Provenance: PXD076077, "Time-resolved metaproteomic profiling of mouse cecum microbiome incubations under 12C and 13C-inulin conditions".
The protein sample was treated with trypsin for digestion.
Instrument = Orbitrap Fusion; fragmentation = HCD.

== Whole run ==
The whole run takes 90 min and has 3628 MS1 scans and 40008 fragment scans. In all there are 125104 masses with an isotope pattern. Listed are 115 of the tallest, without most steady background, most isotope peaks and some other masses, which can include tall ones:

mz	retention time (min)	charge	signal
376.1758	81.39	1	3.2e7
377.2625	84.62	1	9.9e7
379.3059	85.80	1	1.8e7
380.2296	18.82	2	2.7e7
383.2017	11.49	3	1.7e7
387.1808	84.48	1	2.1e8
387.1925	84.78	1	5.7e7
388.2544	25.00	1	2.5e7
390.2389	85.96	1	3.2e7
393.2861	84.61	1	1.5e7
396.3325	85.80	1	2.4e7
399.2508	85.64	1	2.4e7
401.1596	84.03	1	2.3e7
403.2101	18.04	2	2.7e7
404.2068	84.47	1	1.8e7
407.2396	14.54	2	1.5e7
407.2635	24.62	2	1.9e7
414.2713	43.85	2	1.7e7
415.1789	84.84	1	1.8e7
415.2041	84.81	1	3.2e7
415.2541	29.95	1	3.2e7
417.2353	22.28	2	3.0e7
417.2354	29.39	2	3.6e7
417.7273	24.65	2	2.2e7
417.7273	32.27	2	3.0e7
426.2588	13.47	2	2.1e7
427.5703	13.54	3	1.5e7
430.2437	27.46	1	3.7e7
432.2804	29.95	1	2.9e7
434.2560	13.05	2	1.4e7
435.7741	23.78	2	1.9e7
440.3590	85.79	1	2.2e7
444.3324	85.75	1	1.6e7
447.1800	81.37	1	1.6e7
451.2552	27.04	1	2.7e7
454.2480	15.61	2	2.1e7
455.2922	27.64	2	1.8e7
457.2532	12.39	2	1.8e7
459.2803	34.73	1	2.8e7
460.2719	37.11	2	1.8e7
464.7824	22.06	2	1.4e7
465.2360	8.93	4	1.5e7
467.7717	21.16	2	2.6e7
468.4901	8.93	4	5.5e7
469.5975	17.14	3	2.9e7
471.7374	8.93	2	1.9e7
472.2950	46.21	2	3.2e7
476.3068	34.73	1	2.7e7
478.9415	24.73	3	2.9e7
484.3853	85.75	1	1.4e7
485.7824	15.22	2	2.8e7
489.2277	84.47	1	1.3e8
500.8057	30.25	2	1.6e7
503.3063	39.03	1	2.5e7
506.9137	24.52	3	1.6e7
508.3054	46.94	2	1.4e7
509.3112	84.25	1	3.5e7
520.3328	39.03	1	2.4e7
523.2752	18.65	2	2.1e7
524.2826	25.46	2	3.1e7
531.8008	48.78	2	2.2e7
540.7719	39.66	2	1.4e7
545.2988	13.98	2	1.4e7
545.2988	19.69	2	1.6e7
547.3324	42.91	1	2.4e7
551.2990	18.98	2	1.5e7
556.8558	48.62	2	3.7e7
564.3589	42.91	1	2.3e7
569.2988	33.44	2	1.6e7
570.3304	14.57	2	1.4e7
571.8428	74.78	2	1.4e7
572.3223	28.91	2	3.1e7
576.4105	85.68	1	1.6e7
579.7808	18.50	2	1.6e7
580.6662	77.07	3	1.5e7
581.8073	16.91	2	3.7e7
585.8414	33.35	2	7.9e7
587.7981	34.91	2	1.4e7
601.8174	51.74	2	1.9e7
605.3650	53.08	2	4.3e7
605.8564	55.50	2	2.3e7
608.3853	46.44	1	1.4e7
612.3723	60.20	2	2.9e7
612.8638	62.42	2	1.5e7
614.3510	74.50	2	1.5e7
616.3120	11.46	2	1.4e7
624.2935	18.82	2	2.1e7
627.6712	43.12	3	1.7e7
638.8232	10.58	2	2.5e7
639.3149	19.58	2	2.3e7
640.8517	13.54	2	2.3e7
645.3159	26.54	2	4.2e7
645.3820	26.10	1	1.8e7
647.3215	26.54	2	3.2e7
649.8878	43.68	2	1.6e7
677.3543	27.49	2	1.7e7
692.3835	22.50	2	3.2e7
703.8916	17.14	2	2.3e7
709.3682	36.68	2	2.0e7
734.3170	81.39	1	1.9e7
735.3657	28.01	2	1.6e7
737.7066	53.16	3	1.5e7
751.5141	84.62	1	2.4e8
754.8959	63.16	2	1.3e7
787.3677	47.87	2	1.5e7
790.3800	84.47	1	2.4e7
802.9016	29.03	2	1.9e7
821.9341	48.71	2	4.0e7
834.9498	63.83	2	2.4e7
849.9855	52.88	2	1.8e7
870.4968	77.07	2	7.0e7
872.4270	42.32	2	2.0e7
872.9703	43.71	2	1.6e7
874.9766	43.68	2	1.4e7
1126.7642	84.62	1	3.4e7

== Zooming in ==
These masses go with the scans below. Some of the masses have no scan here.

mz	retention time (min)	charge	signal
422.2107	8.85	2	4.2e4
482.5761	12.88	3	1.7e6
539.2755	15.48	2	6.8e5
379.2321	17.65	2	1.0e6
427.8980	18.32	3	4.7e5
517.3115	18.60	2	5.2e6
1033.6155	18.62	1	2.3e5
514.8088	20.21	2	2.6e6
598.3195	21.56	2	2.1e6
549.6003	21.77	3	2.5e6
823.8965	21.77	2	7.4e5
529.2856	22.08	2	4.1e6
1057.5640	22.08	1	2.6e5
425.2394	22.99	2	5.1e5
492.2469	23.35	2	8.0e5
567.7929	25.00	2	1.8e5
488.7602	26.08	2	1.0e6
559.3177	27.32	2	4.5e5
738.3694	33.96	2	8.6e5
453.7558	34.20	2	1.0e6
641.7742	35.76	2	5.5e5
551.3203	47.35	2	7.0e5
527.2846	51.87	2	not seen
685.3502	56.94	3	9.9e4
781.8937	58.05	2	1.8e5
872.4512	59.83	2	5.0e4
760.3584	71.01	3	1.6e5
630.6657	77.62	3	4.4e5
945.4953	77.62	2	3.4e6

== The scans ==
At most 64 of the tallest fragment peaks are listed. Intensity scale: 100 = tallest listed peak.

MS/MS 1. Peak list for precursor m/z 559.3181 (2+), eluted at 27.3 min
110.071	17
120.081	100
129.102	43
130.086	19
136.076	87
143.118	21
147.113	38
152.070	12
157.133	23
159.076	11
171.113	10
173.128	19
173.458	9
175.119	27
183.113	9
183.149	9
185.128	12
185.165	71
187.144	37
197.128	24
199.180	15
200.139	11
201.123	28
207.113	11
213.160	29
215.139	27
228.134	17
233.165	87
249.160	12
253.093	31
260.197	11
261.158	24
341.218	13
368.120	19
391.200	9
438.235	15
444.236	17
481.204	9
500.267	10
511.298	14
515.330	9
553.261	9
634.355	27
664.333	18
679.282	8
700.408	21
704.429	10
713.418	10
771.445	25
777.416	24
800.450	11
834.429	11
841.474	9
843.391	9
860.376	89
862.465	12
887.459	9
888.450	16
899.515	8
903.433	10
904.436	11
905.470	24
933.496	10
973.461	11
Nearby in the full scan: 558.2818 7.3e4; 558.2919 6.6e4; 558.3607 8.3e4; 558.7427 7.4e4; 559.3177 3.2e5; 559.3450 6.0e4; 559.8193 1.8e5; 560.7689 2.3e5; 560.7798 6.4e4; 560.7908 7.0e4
Explained peaks:
- 129.102: y(1)-H2O
- 130.086: y(1)-NH3
- 147.113: y(1)
- 185.165: a(2)
- 213.160: b(2)
- 260.197: y(2)
- 341.218: b(3)
- 444.236: y(7)-H2O²⁺
- 664.333: y(5)
- 713.418: y(6)-CH4SO
- 777.416: y(6)
- 841.474: y(7)-CH4SO
- 887.459: y(7)-H2O
- 888.450: y(7)-NH3
- 905.470: y(7)
Peptide: IVQIEQM[Oxidation]LK [very high]
Apparently also in the isolation window: DHDIPVFGSK (2+), giving b(2) 253.093, b(3) 368.120, y(4) 438.235, b(4) 481.204, y(6) 634.355, y(8) 862.465

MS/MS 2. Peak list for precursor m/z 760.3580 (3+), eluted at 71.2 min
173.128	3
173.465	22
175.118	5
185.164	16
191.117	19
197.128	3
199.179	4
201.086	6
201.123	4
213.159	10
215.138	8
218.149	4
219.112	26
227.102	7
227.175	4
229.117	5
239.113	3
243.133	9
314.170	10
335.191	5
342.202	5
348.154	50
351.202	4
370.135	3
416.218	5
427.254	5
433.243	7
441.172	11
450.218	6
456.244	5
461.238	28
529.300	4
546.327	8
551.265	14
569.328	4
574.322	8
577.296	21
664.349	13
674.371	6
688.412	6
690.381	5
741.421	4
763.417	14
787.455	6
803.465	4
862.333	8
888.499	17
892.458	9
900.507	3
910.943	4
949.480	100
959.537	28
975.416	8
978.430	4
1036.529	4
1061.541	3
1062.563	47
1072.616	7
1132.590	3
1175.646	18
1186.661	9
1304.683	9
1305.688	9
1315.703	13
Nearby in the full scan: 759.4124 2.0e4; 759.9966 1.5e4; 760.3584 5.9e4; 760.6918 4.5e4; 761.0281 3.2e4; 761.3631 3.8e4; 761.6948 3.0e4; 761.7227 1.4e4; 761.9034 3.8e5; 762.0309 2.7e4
Explained peaks:
- 351.202: y(3)
- 370.135: b(4)-H2O
- 441.172: b(5)-H2O
- 577.296: y(5)
- 690.381: y(6)
- 803.465: y(7)
- 910.943: y(15)²⁺
- 1061.541: y(9)
- 1132.590: y(10)
Peptide: EGSNAWYTHTAEELLPEGFK [high]

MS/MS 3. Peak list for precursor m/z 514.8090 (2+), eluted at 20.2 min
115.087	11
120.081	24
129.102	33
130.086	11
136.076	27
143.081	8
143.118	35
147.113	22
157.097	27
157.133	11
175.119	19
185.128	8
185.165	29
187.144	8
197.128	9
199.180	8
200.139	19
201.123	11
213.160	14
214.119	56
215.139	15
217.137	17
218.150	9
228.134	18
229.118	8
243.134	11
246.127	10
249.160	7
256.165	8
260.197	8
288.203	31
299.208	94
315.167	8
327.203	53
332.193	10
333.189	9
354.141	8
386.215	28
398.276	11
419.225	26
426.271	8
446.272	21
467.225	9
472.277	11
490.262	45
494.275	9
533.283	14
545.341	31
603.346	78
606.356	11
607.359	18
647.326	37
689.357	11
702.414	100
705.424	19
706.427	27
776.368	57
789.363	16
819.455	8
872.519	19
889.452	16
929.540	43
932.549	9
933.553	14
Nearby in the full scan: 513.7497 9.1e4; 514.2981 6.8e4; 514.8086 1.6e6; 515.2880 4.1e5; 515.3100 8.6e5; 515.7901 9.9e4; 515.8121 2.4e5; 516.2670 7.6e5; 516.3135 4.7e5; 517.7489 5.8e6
Explained peaks:
- 129.102: a(2)
- 130.086: y(1)-NH3
- 147.113: y(1)
- 157.097: b(2)
- 200.139: y(2)-H2O
- 201.123: y(2)-NH3
- 214.119: b(3)
- 218.150: y(2)
- 228.134: internal-GGI
- 299.208: a(4)
- 315.167: y(3)-NH3
- 327.203: b(4)
- 332.193: y(3)
- 398.276: a(5)
- 419.225: y(4)
- 426.271: b(5)
- 490.262: y(5)
- 603.346: y(6)
- 702.414: y(7)
- 872.519: y(9)
- 929.540: y(10)
Peptide: VGGIVLASNAK [very high]

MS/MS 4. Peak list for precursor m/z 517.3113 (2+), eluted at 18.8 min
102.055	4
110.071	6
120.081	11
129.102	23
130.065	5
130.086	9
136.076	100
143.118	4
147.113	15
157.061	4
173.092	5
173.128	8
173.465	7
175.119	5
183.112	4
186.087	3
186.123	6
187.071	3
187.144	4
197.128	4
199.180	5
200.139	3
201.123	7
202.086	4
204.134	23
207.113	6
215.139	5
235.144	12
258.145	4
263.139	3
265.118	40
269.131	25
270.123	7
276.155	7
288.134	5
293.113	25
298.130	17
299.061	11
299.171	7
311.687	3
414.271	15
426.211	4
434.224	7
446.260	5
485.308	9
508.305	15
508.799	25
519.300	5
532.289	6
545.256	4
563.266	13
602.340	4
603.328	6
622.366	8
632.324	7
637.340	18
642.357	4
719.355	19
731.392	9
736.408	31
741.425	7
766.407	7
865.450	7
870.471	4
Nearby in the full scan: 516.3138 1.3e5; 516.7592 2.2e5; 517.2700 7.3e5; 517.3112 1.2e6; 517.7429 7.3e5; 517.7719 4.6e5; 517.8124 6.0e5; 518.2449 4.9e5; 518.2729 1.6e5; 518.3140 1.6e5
Explained peaks:
- 110.071: H immonium
- 129.102: y(1)-H2O
- 130.086: y(1)-NH3
- 147.113: y(1)
- 186.087: b(2)
- 186.123: y(2)-H2O
- 204.134: y(2)
- 299.171: b(3)
- 311.687: y(6)²⁺
- 414.271: y(4)
- 485.308: y(5)
- 508.305: parent-H2O²⁺
- 508.799: parent-NH3²⁺
- 532.289: b(5)-NH3
- 602.340: b(6)-H2O
- 603.328: b(6)-NH3
- 622.366: y(6)
Peptide: QGLIHAPIGK [very high]

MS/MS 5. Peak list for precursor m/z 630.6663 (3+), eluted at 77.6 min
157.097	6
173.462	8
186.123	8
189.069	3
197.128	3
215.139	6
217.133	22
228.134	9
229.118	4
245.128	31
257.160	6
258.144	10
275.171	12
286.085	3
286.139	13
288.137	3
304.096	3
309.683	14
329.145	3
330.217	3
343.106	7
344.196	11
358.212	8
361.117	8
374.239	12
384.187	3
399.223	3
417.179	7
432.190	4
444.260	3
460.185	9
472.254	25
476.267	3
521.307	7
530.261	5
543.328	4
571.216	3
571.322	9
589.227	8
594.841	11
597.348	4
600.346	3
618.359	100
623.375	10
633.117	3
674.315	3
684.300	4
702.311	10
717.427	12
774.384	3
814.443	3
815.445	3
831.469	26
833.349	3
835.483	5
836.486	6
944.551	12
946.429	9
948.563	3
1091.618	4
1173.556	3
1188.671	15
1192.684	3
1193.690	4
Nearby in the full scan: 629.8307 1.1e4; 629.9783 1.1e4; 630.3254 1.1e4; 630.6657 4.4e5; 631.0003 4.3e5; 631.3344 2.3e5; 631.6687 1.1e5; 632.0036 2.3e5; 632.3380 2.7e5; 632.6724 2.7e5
Explained peaks:
- 157.097: internal-GV
- 189.069: internal-MG
- 197.128: internal-VP
- 217.133: internal-PF-CO
- 228.134: internal-IN
- 229.118: internal-VE
- 245.128: internal-PF
- 257.160: y(2)-H2O
- 258.144: y(2)-NH3
- 275.171: y(2)
- 286.085: b(3)-H2O
- 286.139: internal-GVE
- 288.137: internal-MGV
- 304.096: b(3)
- 309.683: y(5)²⁺
- 343.106: b(4)-H2O
- 344.196: internal-VPF
- 358.212: internal-IPF
- 361.117: b(4)
- 374.239: y(3)
- 399.223: internal-GVEI
- 417.179: internal-MGVE
- 432.190: a(5)
- 460.185: b(5)
- 472.254: internal-PFIN
- 521.307: y(4)
- 571.216: b(6)-H2O
- 571.322: internal-PFINV
- 589.227: b(6)
- 594.841: y(10)²⁺
- 618.359: y(5)
- 674.315: a(7)
- 684.300: b(7)-H2O
- 702.311: b(7)
- 717.427: y(6)
- 814.443: y(7)-NH3
- 815.445: y(7)-NH3 M+1
- 831.469: y(7)
- 944.551: y(8)
- 946.429: b(9)
- 1091.618: y(9)
- 1173.556: b(11)
- 1188.671: y(10)
Peptide: GDMGVEIPFINVPFVQK [very high]

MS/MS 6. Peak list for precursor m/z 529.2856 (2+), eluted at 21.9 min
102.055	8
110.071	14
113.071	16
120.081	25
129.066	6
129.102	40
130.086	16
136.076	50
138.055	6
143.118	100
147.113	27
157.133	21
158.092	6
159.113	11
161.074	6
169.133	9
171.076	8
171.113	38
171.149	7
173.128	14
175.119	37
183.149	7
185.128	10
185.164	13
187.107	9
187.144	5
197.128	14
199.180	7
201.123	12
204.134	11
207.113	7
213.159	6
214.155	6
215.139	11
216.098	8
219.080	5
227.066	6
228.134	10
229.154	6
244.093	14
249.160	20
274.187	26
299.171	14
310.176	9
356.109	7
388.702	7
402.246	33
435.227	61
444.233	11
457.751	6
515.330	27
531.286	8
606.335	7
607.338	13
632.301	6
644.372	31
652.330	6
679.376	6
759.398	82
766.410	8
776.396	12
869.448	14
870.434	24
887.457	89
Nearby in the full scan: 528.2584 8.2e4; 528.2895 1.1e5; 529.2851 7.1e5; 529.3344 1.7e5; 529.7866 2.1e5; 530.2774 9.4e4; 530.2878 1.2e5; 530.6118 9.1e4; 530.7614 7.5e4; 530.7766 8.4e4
Explained peaks:
- 102.055: E immonium
- 143.118: a(2)
- 158.092: y(1)-NH3
- 171.113: b(2)
- 175.119: y(1)
- 216.098: internal-QD-CO
- 228.134: internal-VQ
- 244.093: internal-QD
- 274.187: y(2)
- 299.171: b(3)
- 402.246: y(3)
- 435.227: y(7)-H2O²⁺
- 444.233: y(7)²⁺
- 515.330: y(4)
- 644.372: y(5)
- 759.398: y(6)
- 869.448: y(7)-H2O
- 870.434: y(7)-NH3
- 887.457: y(7)
Peptide: AVQDELQVR [very high]

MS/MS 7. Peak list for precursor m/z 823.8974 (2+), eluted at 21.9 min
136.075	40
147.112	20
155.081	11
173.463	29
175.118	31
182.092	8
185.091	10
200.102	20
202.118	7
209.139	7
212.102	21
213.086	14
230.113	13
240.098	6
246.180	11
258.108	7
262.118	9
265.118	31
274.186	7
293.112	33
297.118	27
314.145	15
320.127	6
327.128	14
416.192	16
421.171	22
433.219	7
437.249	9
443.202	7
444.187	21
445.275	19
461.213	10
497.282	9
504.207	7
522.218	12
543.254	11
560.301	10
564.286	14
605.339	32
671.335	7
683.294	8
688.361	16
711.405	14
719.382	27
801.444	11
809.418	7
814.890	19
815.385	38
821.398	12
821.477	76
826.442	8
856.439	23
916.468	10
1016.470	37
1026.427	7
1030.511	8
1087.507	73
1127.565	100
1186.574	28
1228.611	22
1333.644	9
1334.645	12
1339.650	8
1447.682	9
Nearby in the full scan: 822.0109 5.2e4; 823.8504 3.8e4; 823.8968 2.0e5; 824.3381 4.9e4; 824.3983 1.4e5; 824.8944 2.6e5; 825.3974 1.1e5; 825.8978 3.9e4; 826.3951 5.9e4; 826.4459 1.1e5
Explained peaks:
- 136.075: Y immonium
- 175.118: y(1)
- 182.092: b(2)-H2O
- 200.102: b(2)
- 212.102: internal-NP
- 262.118: internal-NF
- 274.186: y(2)
- 297.118: b(3)-NH3
- 314.145: b(3)
- 433.219: a(4)
- 437.249: y(3)
- 443.202: b(4)-H2O
- 444.187: b(4)-NH3
- 461.213: b(4)
- 543.254: b(5)-NH3
- 605.339: y(5)
- 719.382: y(6)
- 814.890: parent-H2O²⁺
- 815.385: parent-NH3²⁺
- 856.439: y(7)
- 1016.470: y(8)
- 1087.507: y(9)
- 1186.574: y(10)
- 1333.644: y(11)
- 1334.645: y(11) M+1
- 1447.682: y(12)
Peptide: QANFVAC[Carbamidomethyl]HNPAYVR [very high]

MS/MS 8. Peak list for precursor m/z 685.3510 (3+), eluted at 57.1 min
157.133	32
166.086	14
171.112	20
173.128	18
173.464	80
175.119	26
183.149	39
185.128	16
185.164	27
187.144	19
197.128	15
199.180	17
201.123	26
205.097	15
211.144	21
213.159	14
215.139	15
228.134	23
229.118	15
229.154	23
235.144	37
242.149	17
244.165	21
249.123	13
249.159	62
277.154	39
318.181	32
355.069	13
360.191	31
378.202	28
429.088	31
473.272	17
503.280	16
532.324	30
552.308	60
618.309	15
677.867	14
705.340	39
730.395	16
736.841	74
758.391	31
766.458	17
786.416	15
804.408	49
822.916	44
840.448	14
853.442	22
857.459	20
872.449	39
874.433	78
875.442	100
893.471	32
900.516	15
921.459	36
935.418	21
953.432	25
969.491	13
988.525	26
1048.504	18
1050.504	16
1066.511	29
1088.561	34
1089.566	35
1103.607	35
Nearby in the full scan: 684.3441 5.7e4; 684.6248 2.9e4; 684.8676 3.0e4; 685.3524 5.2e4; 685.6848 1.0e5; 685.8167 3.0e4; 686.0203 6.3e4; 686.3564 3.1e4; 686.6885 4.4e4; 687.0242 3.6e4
Explained peaks:
- 201.123: y(2)-NH3
- 503.280: y(5)
- 618.309: y(6)
- 705.340: y(7)
- 804.408: y(8)
- 875.442: y(9)
- 935.418: b(9)-H2O
- 953.432: b(9)
- 988.525: y(10)
- 1048.504: b(10)-H2O
- 1066.511: b(10)
Peptide: EHLSNLGDSLLAVSDGEVAK [high]

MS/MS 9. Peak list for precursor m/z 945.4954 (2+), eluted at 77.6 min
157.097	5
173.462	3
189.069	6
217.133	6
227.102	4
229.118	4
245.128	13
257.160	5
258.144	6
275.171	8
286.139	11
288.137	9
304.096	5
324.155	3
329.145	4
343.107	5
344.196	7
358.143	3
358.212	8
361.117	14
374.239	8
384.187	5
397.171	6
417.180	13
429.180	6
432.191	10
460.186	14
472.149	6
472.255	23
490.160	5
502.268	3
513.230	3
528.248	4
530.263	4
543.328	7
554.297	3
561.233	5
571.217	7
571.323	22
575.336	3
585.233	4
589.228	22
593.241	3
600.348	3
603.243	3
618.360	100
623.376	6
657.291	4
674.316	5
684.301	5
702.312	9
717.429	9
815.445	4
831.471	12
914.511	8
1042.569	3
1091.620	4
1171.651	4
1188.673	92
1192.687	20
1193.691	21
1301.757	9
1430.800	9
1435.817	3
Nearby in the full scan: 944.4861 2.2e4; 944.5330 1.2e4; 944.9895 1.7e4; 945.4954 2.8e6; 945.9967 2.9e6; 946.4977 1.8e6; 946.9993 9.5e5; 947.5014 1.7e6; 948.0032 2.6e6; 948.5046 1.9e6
Same neutral mass as scan 5, at another charge and at about the same time. Recurring here: that scan's b(7), y(2), y(3), y(5), y(6), y(7), y(9) and y(10).
Explained peaks:
- 157.097: internal-GV
- 189.069: internal-MG
- 217.133: internal-PF-CO
- 229.118: internal-VE
- 245.128: internal-PF
- 257.160: y(2)-H2O
- 258.144: y(2)-NH3
- 275.171: y(2)
- 286.139: internal-GVE
- 288.137: internal-MGV
- 304.096: b(3)
- 343.107: b(4)-H2O
- 344.196: internal-VPF
- 358.212: internal-IPF
- 361.117: b(4)
- 374.239: y(3)
- 417.180: internal-MGVE
- 432.191: a(5)
- 460.186: b(5)
- 472.255: internal-PFIN
- 561.233: a(6)
- 571.217: b(6)-H2O
- 571.323: internal-PFINV
- 589.228: b(6)
- 618.360: y(5)
- 674.316: a(7)
- 684.301: b(7)-H2O
- 702.312: b(7)
- 717.429: y(6)
- 831.471: y(7)
- 1091.620: y(9)
- 1171.651: y(10)-NH3
- 1188.673: y(10)
- 1301.757: y(11)
- 1430.800: y(12)
Peptide: GDMGVEIPFINVPFVQK [very high]

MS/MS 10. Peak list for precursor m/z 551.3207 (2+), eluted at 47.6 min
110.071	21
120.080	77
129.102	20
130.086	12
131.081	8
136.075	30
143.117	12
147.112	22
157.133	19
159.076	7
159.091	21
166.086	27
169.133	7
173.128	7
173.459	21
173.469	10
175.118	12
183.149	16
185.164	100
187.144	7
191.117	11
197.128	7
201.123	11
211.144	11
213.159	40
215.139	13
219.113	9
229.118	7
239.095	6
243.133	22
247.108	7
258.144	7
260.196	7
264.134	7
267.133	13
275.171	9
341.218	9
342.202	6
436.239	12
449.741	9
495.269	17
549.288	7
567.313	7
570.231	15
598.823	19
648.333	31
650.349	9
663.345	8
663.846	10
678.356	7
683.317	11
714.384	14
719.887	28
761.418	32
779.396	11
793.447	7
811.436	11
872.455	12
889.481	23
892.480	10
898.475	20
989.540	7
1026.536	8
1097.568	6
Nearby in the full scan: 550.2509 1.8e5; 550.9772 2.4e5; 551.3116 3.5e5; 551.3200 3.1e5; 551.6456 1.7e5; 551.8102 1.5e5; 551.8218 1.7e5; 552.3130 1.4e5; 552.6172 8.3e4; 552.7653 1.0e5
Compared with scan 1, the neutral mass is about 15.99 Da lighter. Recurring here: that scan's b(2), b(3), y(1) and y(2). Shifted by that mass: scan 1's y(5) to 648.333, y(6) to 761.418, y(7) to 889.481.
Explained peaks:
- 129.102: y(1)-H2O
- 130.086: y(1)-NH3
- 147.112: y(1)
- 185.164: a(2)
- 213.159: b(2)
- 260.196: y(2)
- 341.218: b(3)
- 436.239: y(7)-H2O²⁺
- 648.333: y(5)
- 761.418: y(6)
- 872.455: y(7)-NH3
- 889.481: y(7)
Peptide: IVQIEQMLK [very high]

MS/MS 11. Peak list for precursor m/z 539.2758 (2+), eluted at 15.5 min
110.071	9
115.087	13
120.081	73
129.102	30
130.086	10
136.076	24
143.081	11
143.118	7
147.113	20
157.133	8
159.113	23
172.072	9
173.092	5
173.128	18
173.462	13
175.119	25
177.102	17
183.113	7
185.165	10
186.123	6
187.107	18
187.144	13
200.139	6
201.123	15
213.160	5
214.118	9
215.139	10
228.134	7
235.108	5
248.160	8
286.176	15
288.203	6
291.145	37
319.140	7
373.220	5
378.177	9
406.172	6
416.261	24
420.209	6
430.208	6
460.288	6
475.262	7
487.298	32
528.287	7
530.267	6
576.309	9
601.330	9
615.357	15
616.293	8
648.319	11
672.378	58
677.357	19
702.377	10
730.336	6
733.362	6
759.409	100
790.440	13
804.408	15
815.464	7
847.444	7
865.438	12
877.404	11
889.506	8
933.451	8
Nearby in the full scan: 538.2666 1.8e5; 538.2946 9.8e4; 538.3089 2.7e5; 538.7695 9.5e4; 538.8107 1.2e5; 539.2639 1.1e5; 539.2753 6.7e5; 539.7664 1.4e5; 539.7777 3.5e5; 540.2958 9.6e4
Explained peaks:
- 120.081: F immonium
- 172.072: b(3)
- 175.119: y(1)
- 288.203: y(2)
- 291.145: a(4)
- 319.140: b(4)
- 378.177: a(5)
- 406.172: b(5)
- 416.261: y(4)
- 487.298: y(5)
- 530.267: parent-H2O²⁺
- 615.357: y(6)
- 672.378: y(7)
- 759.409: y(8)
Peptide: GGGFSGQAGAIR [very high]

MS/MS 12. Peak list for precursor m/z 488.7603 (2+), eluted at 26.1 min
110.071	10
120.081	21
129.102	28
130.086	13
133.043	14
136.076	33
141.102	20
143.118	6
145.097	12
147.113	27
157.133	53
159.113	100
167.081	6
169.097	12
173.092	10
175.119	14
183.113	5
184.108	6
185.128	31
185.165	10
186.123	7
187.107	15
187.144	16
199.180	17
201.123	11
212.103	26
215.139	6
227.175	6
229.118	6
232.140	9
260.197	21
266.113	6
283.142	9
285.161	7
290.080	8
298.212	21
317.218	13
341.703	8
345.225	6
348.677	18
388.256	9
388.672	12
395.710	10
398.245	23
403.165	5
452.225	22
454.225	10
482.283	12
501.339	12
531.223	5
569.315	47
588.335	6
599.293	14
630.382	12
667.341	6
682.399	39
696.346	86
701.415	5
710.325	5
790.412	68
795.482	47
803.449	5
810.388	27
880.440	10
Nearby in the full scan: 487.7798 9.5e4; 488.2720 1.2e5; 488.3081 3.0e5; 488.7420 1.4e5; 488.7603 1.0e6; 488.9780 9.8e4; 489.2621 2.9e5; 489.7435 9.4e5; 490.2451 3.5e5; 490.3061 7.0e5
Explained peaks:
- 129.102: y(1)-H2O
- 130.086: y(1)-NH3
- 133.043: C(cam) immonium
- 147.113: y(1)
- 159.113: a(2)
- 169.097: b(2)-H2O
- 187.107: b(2)
- 260.197: y(2)
- 317.218: y(3)
- 388.256: y(4)
- 395.710: y(7)²⁺
- 403.165: internal-C[Carbamidomethyl]EL
- 501.339: y(5)
- 630.382: y(6)
- 790.412: y(7)
Peptide: SVC[Carbamidomethyl]ELAGIK [very high]
Apparently also in the isolation window: APNPFGYGR (2+), giving y(1) 175.119, y(2) 232.140, b(3) 283.142, y(4) 452.225, y(5) 599.293, y(6) 696.346, y(7) 810.388

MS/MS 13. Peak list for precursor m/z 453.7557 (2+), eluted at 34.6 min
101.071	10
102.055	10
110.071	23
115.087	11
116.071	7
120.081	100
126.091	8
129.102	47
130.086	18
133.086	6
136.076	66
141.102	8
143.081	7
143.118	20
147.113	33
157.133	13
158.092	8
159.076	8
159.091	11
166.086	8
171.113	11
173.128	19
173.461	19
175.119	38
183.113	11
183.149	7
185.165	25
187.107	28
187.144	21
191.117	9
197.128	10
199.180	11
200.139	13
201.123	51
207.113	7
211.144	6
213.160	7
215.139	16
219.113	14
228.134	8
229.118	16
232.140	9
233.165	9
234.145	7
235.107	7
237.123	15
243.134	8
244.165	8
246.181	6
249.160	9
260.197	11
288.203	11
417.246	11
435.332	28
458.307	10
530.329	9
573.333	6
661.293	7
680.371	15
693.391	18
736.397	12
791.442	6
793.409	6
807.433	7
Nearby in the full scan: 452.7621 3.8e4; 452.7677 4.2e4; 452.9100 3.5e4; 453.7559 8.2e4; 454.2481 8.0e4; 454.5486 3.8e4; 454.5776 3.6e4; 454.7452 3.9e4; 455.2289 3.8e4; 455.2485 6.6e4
Explained peaks:
- 136.076: Y immonium
- 143.118: a(2)
- 158.092: y(1)-NH3
- 171.113: b(2)
- 175.119: y(1)
- 288.203: y(2)
- 458.307: y(4)
- 573.333: y(5)
- 736.397: y(6)
- 807.433: y(7)
Peptide: VAYDLGLR [very high]

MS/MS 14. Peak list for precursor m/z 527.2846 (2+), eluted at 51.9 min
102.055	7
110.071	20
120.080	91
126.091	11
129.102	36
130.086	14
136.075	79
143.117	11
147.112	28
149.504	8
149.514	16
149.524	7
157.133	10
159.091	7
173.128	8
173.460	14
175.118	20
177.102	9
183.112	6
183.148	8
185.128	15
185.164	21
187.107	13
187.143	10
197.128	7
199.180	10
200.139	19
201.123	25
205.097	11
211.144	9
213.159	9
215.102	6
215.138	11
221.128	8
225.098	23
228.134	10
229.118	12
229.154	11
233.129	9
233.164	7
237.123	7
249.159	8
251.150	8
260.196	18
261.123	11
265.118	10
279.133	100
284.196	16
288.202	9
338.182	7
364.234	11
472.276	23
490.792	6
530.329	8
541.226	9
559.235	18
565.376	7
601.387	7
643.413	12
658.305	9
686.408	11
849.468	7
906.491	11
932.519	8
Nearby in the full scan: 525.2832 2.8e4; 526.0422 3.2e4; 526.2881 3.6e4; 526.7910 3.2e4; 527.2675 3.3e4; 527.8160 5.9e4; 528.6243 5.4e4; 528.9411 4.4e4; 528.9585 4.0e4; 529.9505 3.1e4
Explained peaks:
- 120.080: F immonium
- 129.102: y(1)-H2O
- 130.086: y(1)-NH3
- 136.075: Y immonium
- 147.112: y(1)
- 177.102: a(2)
- 205.097: b(2)
- 260.196: y(2)
- 472.276: y(4)
- 686.408: y(6)
- 849.468: y(7)
- 906.491: y(8)
Peptide: FGYTLPDLK [very high]

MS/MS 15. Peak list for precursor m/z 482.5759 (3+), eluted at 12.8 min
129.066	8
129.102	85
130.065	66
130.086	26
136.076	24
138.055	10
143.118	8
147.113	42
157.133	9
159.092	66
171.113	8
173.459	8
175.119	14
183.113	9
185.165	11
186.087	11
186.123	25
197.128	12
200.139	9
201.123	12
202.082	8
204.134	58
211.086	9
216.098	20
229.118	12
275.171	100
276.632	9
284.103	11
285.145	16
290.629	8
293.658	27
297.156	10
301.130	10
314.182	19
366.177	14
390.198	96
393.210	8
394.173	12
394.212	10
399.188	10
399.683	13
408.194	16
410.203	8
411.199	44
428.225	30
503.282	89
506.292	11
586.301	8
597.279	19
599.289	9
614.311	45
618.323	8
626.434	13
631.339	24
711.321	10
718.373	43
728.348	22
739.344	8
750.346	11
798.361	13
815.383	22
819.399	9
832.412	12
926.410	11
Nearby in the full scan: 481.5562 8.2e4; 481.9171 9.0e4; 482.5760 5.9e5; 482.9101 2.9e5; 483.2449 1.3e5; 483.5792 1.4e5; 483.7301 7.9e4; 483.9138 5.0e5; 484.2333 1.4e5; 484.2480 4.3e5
Explained peaks:
- 129.066: internal-AG
- 129.102: y(1)-H2O
- 130.086: y(1)-NH3
- 147.113: y(1)
- 159.092: W immonium
- 186.087: internal-GQ
- 186.123: b(2)
- 201.123: internal-ID-CO
- 202.082: internal-NS
- 204.134: y(2)
- 216.098: internal-SQ
- 229.118: internal-ID
- 275.171: y(3)
- 297.156: b(3)-NH3
- 301.130: internal-NW
- 314.182: b(3)
- 390.198: y(4)
- 399.188: b(7)-H2O²⁺
- 399.683: b(7)-NH3²⁺
- 408.194: b(7)²⁺
- 411.199: b(4)-NH3
- 428.225: b(4)
- 503.282: y(5)
- 597.279: b(5)-NH3
- 614.311: b(5)
- 631.339: y(6)
- 711.321: b(6)-NH3
- 718.373: y(7)
- 728.348: b(6)
- 815.383: b(7)
- 832.412: y(8)
- 926.410: b(8)-NH3
Peptide: KGQNWNSQIDAGK [very high]

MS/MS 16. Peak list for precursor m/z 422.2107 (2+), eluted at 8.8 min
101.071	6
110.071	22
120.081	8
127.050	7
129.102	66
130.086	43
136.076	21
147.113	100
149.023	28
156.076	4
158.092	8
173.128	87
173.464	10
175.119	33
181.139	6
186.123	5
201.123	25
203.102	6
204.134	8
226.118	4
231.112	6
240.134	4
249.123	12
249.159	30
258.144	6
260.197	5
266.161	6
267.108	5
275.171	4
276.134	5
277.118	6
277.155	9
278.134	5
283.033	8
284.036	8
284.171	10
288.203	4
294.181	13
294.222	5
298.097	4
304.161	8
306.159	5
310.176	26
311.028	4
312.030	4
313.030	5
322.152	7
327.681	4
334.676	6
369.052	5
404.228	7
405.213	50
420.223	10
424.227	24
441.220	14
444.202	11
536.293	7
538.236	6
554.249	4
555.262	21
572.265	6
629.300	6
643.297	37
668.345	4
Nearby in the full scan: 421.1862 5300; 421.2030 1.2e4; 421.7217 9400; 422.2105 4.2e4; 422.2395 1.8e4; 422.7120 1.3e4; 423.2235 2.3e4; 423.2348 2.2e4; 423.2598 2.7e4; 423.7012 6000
Explained peaks:
- 101.071: Q immonium
- 110.071: H immonium
- 129.102: y(1)-H2O
- 130.086: y(1)-NH3
- 147.113: y(1)
- 173.128: a(2)
- 201.123: b(2)
- 266.161: y(2)-H2O
- 284.171: y(2)
- 322.152: y(5)²⁺
- 444.202: y(3)
- 554.249: y(4)-H2O
- 572.265: y(4)
- 643.297: y(5)
Peptide: SLAQC[Carbamidomethyl]HK [moderate]

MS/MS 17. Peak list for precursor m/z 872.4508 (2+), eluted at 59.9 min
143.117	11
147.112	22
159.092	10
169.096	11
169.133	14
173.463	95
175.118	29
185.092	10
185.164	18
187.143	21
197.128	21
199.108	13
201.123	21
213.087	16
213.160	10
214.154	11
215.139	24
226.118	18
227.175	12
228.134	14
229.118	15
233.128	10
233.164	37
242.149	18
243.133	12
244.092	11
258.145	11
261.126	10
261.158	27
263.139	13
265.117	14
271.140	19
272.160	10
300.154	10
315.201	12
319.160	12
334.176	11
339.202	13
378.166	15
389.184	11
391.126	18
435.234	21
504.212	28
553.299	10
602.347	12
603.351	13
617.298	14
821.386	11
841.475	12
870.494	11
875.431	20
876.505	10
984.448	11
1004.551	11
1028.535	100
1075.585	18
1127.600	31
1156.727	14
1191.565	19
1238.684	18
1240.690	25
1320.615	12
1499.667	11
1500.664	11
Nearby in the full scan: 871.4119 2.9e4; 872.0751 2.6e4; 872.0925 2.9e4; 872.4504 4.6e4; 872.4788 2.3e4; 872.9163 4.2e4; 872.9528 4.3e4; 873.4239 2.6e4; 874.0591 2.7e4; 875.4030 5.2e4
Explained peaks:
- 175.118: y(1)
- 242.149: internal-AGL
- 389.184: internal-M[Oxidation]AGL
- 391.126: b(4)
- 504.212: b(5)
- 553.299: b(6)-CH4SO
- 603.351: y(5)
- 617.298: b(6)
- 1028.535: y(9)
- 1127.600: y(10)
- 1240.690: y(11)
Peptide: DM[Oxidation]AGLLVPQEADTLVR [high]

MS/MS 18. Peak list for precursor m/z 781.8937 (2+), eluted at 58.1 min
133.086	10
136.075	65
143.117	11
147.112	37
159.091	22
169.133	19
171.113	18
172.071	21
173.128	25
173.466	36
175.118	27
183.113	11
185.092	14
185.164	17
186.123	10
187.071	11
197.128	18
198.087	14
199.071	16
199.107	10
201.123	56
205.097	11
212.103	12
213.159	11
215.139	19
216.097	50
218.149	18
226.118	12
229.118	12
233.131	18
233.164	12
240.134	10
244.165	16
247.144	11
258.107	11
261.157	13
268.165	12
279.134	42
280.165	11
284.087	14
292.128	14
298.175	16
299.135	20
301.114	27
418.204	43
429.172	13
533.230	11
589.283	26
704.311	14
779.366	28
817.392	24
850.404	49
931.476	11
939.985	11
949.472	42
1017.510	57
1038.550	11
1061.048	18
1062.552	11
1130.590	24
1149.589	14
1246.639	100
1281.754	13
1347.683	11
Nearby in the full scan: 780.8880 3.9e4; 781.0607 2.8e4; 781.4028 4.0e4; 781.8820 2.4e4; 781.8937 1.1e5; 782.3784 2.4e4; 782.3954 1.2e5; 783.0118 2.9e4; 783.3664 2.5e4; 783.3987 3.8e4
Explained peaks:
- 175.118: y(1)
- 198.087: b(2)-H2O
- 199.071: b(2)-NH3
- 216.097: b(2)
- 280.165: internal-PSI-H2O
- 298.175: internal-PSI
- 299.135: b(3)-H2O
- 418.204: y(4)
- 533.230: y(5)
- 779.366: y(7)
- 850.404: y(8)
- 949.472: y(9)
- 1062.552: y(10)
- 1149.589: y(11)
- 1246.639: y(12)
- 1347.683: y(13)
Peptide: NTTPSIVAFVDGGER [very high]

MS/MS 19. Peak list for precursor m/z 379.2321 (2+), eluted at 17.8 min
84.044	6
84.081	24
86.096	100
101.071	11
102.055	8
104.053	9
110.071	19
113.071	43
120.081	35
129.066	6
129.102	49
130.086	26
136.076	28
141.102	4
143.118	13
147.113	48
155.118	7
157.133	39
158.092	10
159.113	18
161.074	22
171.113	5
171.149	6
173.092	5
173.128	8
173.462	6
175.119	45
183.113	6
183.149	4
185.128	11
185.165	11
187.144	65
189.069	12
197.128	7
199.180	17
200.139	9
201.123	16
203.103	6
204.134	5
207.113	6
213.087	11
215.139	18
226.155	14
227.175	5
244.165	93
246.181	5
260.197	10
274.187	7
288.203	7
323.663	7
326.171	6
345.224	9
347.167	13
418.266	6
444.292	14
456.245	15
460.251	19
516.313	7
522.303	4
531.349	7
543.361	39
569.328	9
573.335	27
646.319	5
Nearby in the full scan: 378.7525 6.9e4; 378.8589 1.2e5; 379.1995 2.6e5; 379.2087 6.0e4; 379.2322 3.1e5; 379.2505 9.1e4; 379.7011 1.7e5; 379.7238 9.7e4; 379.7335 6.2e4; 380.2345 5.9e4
Explained peaks: -
Peptide: no confident match

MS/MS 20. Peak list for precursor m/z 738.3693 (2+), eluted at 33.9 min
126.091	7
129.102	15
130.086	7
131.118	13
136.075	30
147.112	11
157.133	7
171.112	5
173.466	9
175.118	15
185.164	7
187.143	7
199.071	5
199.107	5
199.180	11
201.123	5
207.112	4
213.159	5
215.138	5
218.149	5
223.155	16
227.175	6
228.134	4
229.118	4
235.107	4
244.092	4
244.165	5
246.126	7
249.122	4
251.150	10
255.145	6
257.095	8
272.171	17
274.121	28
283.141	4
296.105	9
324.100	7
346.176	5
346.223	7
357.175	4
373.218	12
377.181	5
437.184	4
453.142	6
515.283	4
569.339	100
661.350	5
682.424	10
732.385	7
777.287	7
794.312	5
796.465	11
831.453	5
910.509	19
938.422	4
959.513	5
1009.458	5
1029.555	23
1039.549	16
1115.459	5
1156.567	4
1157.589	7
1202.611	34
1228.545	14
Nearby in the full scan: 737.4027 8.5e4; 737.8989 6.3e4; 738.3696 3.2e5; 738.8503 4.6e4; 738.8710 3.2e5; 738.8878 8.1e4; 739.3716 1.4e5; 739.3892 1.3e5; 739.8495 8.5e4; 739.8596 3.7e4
Explained peaks: -
Peptide: none found

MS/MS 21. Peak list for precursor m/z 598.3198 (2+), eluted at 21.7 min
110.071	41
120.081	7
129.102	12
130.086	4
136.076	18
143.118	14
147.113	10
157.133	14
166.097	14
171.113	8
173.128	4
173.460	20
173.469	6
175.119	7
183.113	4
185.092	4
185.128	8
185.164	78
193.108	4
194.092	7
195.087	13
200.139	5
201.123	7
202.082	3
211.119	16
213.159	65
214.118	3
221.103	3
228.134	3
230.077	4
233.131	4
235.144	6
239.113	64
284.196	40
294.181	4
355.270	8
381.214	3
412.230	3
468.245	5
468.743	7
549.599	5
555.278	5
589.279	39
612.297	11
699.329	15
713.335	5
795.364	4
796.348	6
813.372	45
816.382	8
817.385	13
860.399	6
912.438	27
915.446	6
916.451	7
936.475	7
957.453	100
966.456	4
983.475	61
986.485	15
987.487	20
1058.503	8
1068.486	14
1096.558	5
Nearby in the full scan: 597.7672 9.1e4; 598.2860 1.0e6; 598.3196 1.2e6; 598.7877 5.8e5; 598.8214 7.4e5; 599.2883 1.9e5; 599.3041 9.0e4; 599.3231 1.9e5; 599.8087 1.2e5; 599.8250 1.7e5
Explained peaks:
- 120.081: F immonium
- 129.102: y(1)-H2O
- 130.086: y(1)-NH3
- 143.118: internal-AV-CO
- 147.113: y(1)
- 157.133: internal-LA-CO
- 171.113: internal-AV
- 185.128: internal-LA
- 185.164: a(2)
- 202.082: internal-NS
- 213.159: b(2)
- 214.118: internal-VN
- 284.196: b(3)
- 294.181: y(2)
- 381.214: y(3)
- 468.245: y(4)
- 555.278: y(5)
- 612.297: y(6)
- 699.329: y(7)
- 795.364: y(8)-H2O
- 796.348: y(8)-NH3
- 813.372: y(8)
- 912.438: y(9)
- 966.456: y(10)-NH3
- 983.475: y(10)
- 1096.558: y(11)
Peptide: VLAVNSGSSSFK [very high]

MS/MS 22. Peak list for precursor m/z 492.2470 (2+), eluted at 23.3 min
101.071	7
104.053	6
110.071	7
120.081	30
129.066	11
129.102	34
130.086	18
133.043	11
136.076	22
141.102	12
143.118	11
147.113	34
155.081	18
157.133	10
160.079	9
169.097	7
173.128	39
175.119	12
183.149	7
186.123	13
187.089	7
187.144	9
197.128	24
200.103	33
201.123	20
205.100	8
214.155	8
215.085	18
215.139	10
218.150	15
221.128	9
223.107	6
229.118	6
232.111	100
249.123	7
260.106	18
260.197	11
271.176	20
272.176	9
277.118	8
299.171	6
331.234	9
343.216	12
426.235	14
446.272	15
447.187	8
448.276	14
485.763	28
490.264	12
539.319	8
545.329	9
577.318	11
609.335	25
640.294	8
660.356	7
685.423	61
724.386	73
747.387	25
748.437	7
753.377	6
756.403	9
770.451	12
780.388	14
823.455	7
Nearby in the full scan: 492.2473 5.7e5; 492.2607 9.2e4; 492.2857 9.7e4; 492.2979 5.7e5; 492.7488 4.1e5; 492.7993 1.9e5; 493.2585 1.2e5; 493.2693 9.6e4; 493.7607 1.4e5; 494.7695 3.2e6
Explained peaks:
- 120.081: F immonium
- 129.102: y(1)-H2O
- 130.086: y(1)-NH3
- 133.043: a(1)
- 147.113: y(1)
- 232.111: a(2)
- 260.106: b(2)
- 260.197: y(2)
- 448.276: y(4)
- 577.318: y(5)
- 724.386: y(6)
- 823.455: y(7)
Peptide: C[Carbamidomethyl]VFESTIK [very high]

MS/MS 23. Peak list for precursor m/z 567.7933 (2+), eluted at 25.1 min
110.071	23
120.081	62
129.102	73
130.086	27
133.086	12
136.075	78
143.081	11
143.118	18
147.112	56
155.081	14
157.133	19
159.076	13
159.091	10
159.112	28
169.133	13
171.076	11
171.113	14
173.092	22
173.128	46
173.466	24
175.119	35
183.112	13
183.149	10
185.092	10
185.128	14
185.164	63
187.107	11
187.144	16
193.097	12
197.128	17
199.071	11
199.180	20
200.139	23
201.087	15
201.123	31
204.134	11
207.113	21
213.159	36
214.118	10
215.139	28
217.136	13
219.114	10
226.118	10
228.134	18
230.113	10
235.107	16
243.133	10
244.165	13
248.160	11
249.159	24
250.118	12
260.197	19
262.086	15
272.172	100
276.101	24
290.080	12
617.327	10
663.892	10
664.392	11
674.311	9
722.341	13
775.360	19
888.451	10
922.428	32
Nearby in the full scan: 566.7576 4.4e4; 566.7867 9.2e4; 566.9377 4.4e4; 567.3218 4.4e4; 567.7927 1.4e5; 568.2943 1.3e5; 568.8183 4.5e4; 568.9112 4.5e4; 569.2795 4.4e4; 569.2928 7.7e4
Explained peaks:
- 120.081: F immonium
- 175.119: y(1)
- 185.164: a(2)
- 213.159: b(2)
- 272.172: y(2)
- 674.311: y(6)
- 775.360: y(7)
- 922.428: y(8)
Peptide: IVFTEGTDPR [very high]

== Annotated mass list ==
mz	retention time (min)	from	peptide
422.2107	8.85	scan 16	SLAQC[Carbamidomethyl]HK (uncertain)
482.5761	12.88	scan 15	KGQNWNSQIDAGK
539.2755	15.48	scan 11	GGGFSGQAGAIR
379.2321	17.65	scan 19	not assigned
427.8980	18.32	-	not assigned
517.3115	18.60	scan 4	QGLIHAPIGK
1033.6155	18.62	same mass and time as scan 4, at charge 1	QGLIHAPIGK
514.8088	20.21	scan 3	VGGIVLASNAK
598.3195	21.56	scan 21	VLAVNSGSSSFK
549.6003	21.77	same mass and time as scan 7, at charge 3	QANFVAC[Carbamidomethyl]HNPAYVR
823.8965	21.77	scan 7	QANFVAC[Carbamidomethyl]HNPAYVR
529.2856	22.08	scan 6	AVQDELQVR
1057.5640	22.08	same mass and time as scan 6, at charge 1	AVQDELQVR
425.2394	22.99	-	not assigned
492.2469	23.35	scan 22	C[Carbamidomethyl]VFESTIK
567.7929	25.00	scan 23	IVFTEGTDPR
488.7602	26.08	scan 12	SVC[Carbamidomethyl]ELAGIK
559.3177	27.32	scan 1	IVQIEQM[Oxidation]LK
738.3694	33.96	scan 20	not assigned
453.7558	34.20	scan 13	VAYDLGLR
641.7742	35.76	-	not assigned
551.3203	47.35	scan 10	IVQIEQMLK
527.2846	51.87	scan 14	FGYTLPDLK
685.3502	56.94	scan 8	EHLSNLGDSLLAVSDGEVAK
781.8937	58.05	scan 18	NTTPSIVAFVDGGER
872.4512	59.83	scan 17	DM[Oxidation]AGLLVPQEADTLVR
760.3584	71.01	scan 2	EGSNAWYTHTAEELLPEGFK
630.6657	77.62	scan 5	GDMGVEIPFINVPFVQK
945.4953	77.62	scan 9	GDMGVEIPFINVPFVQK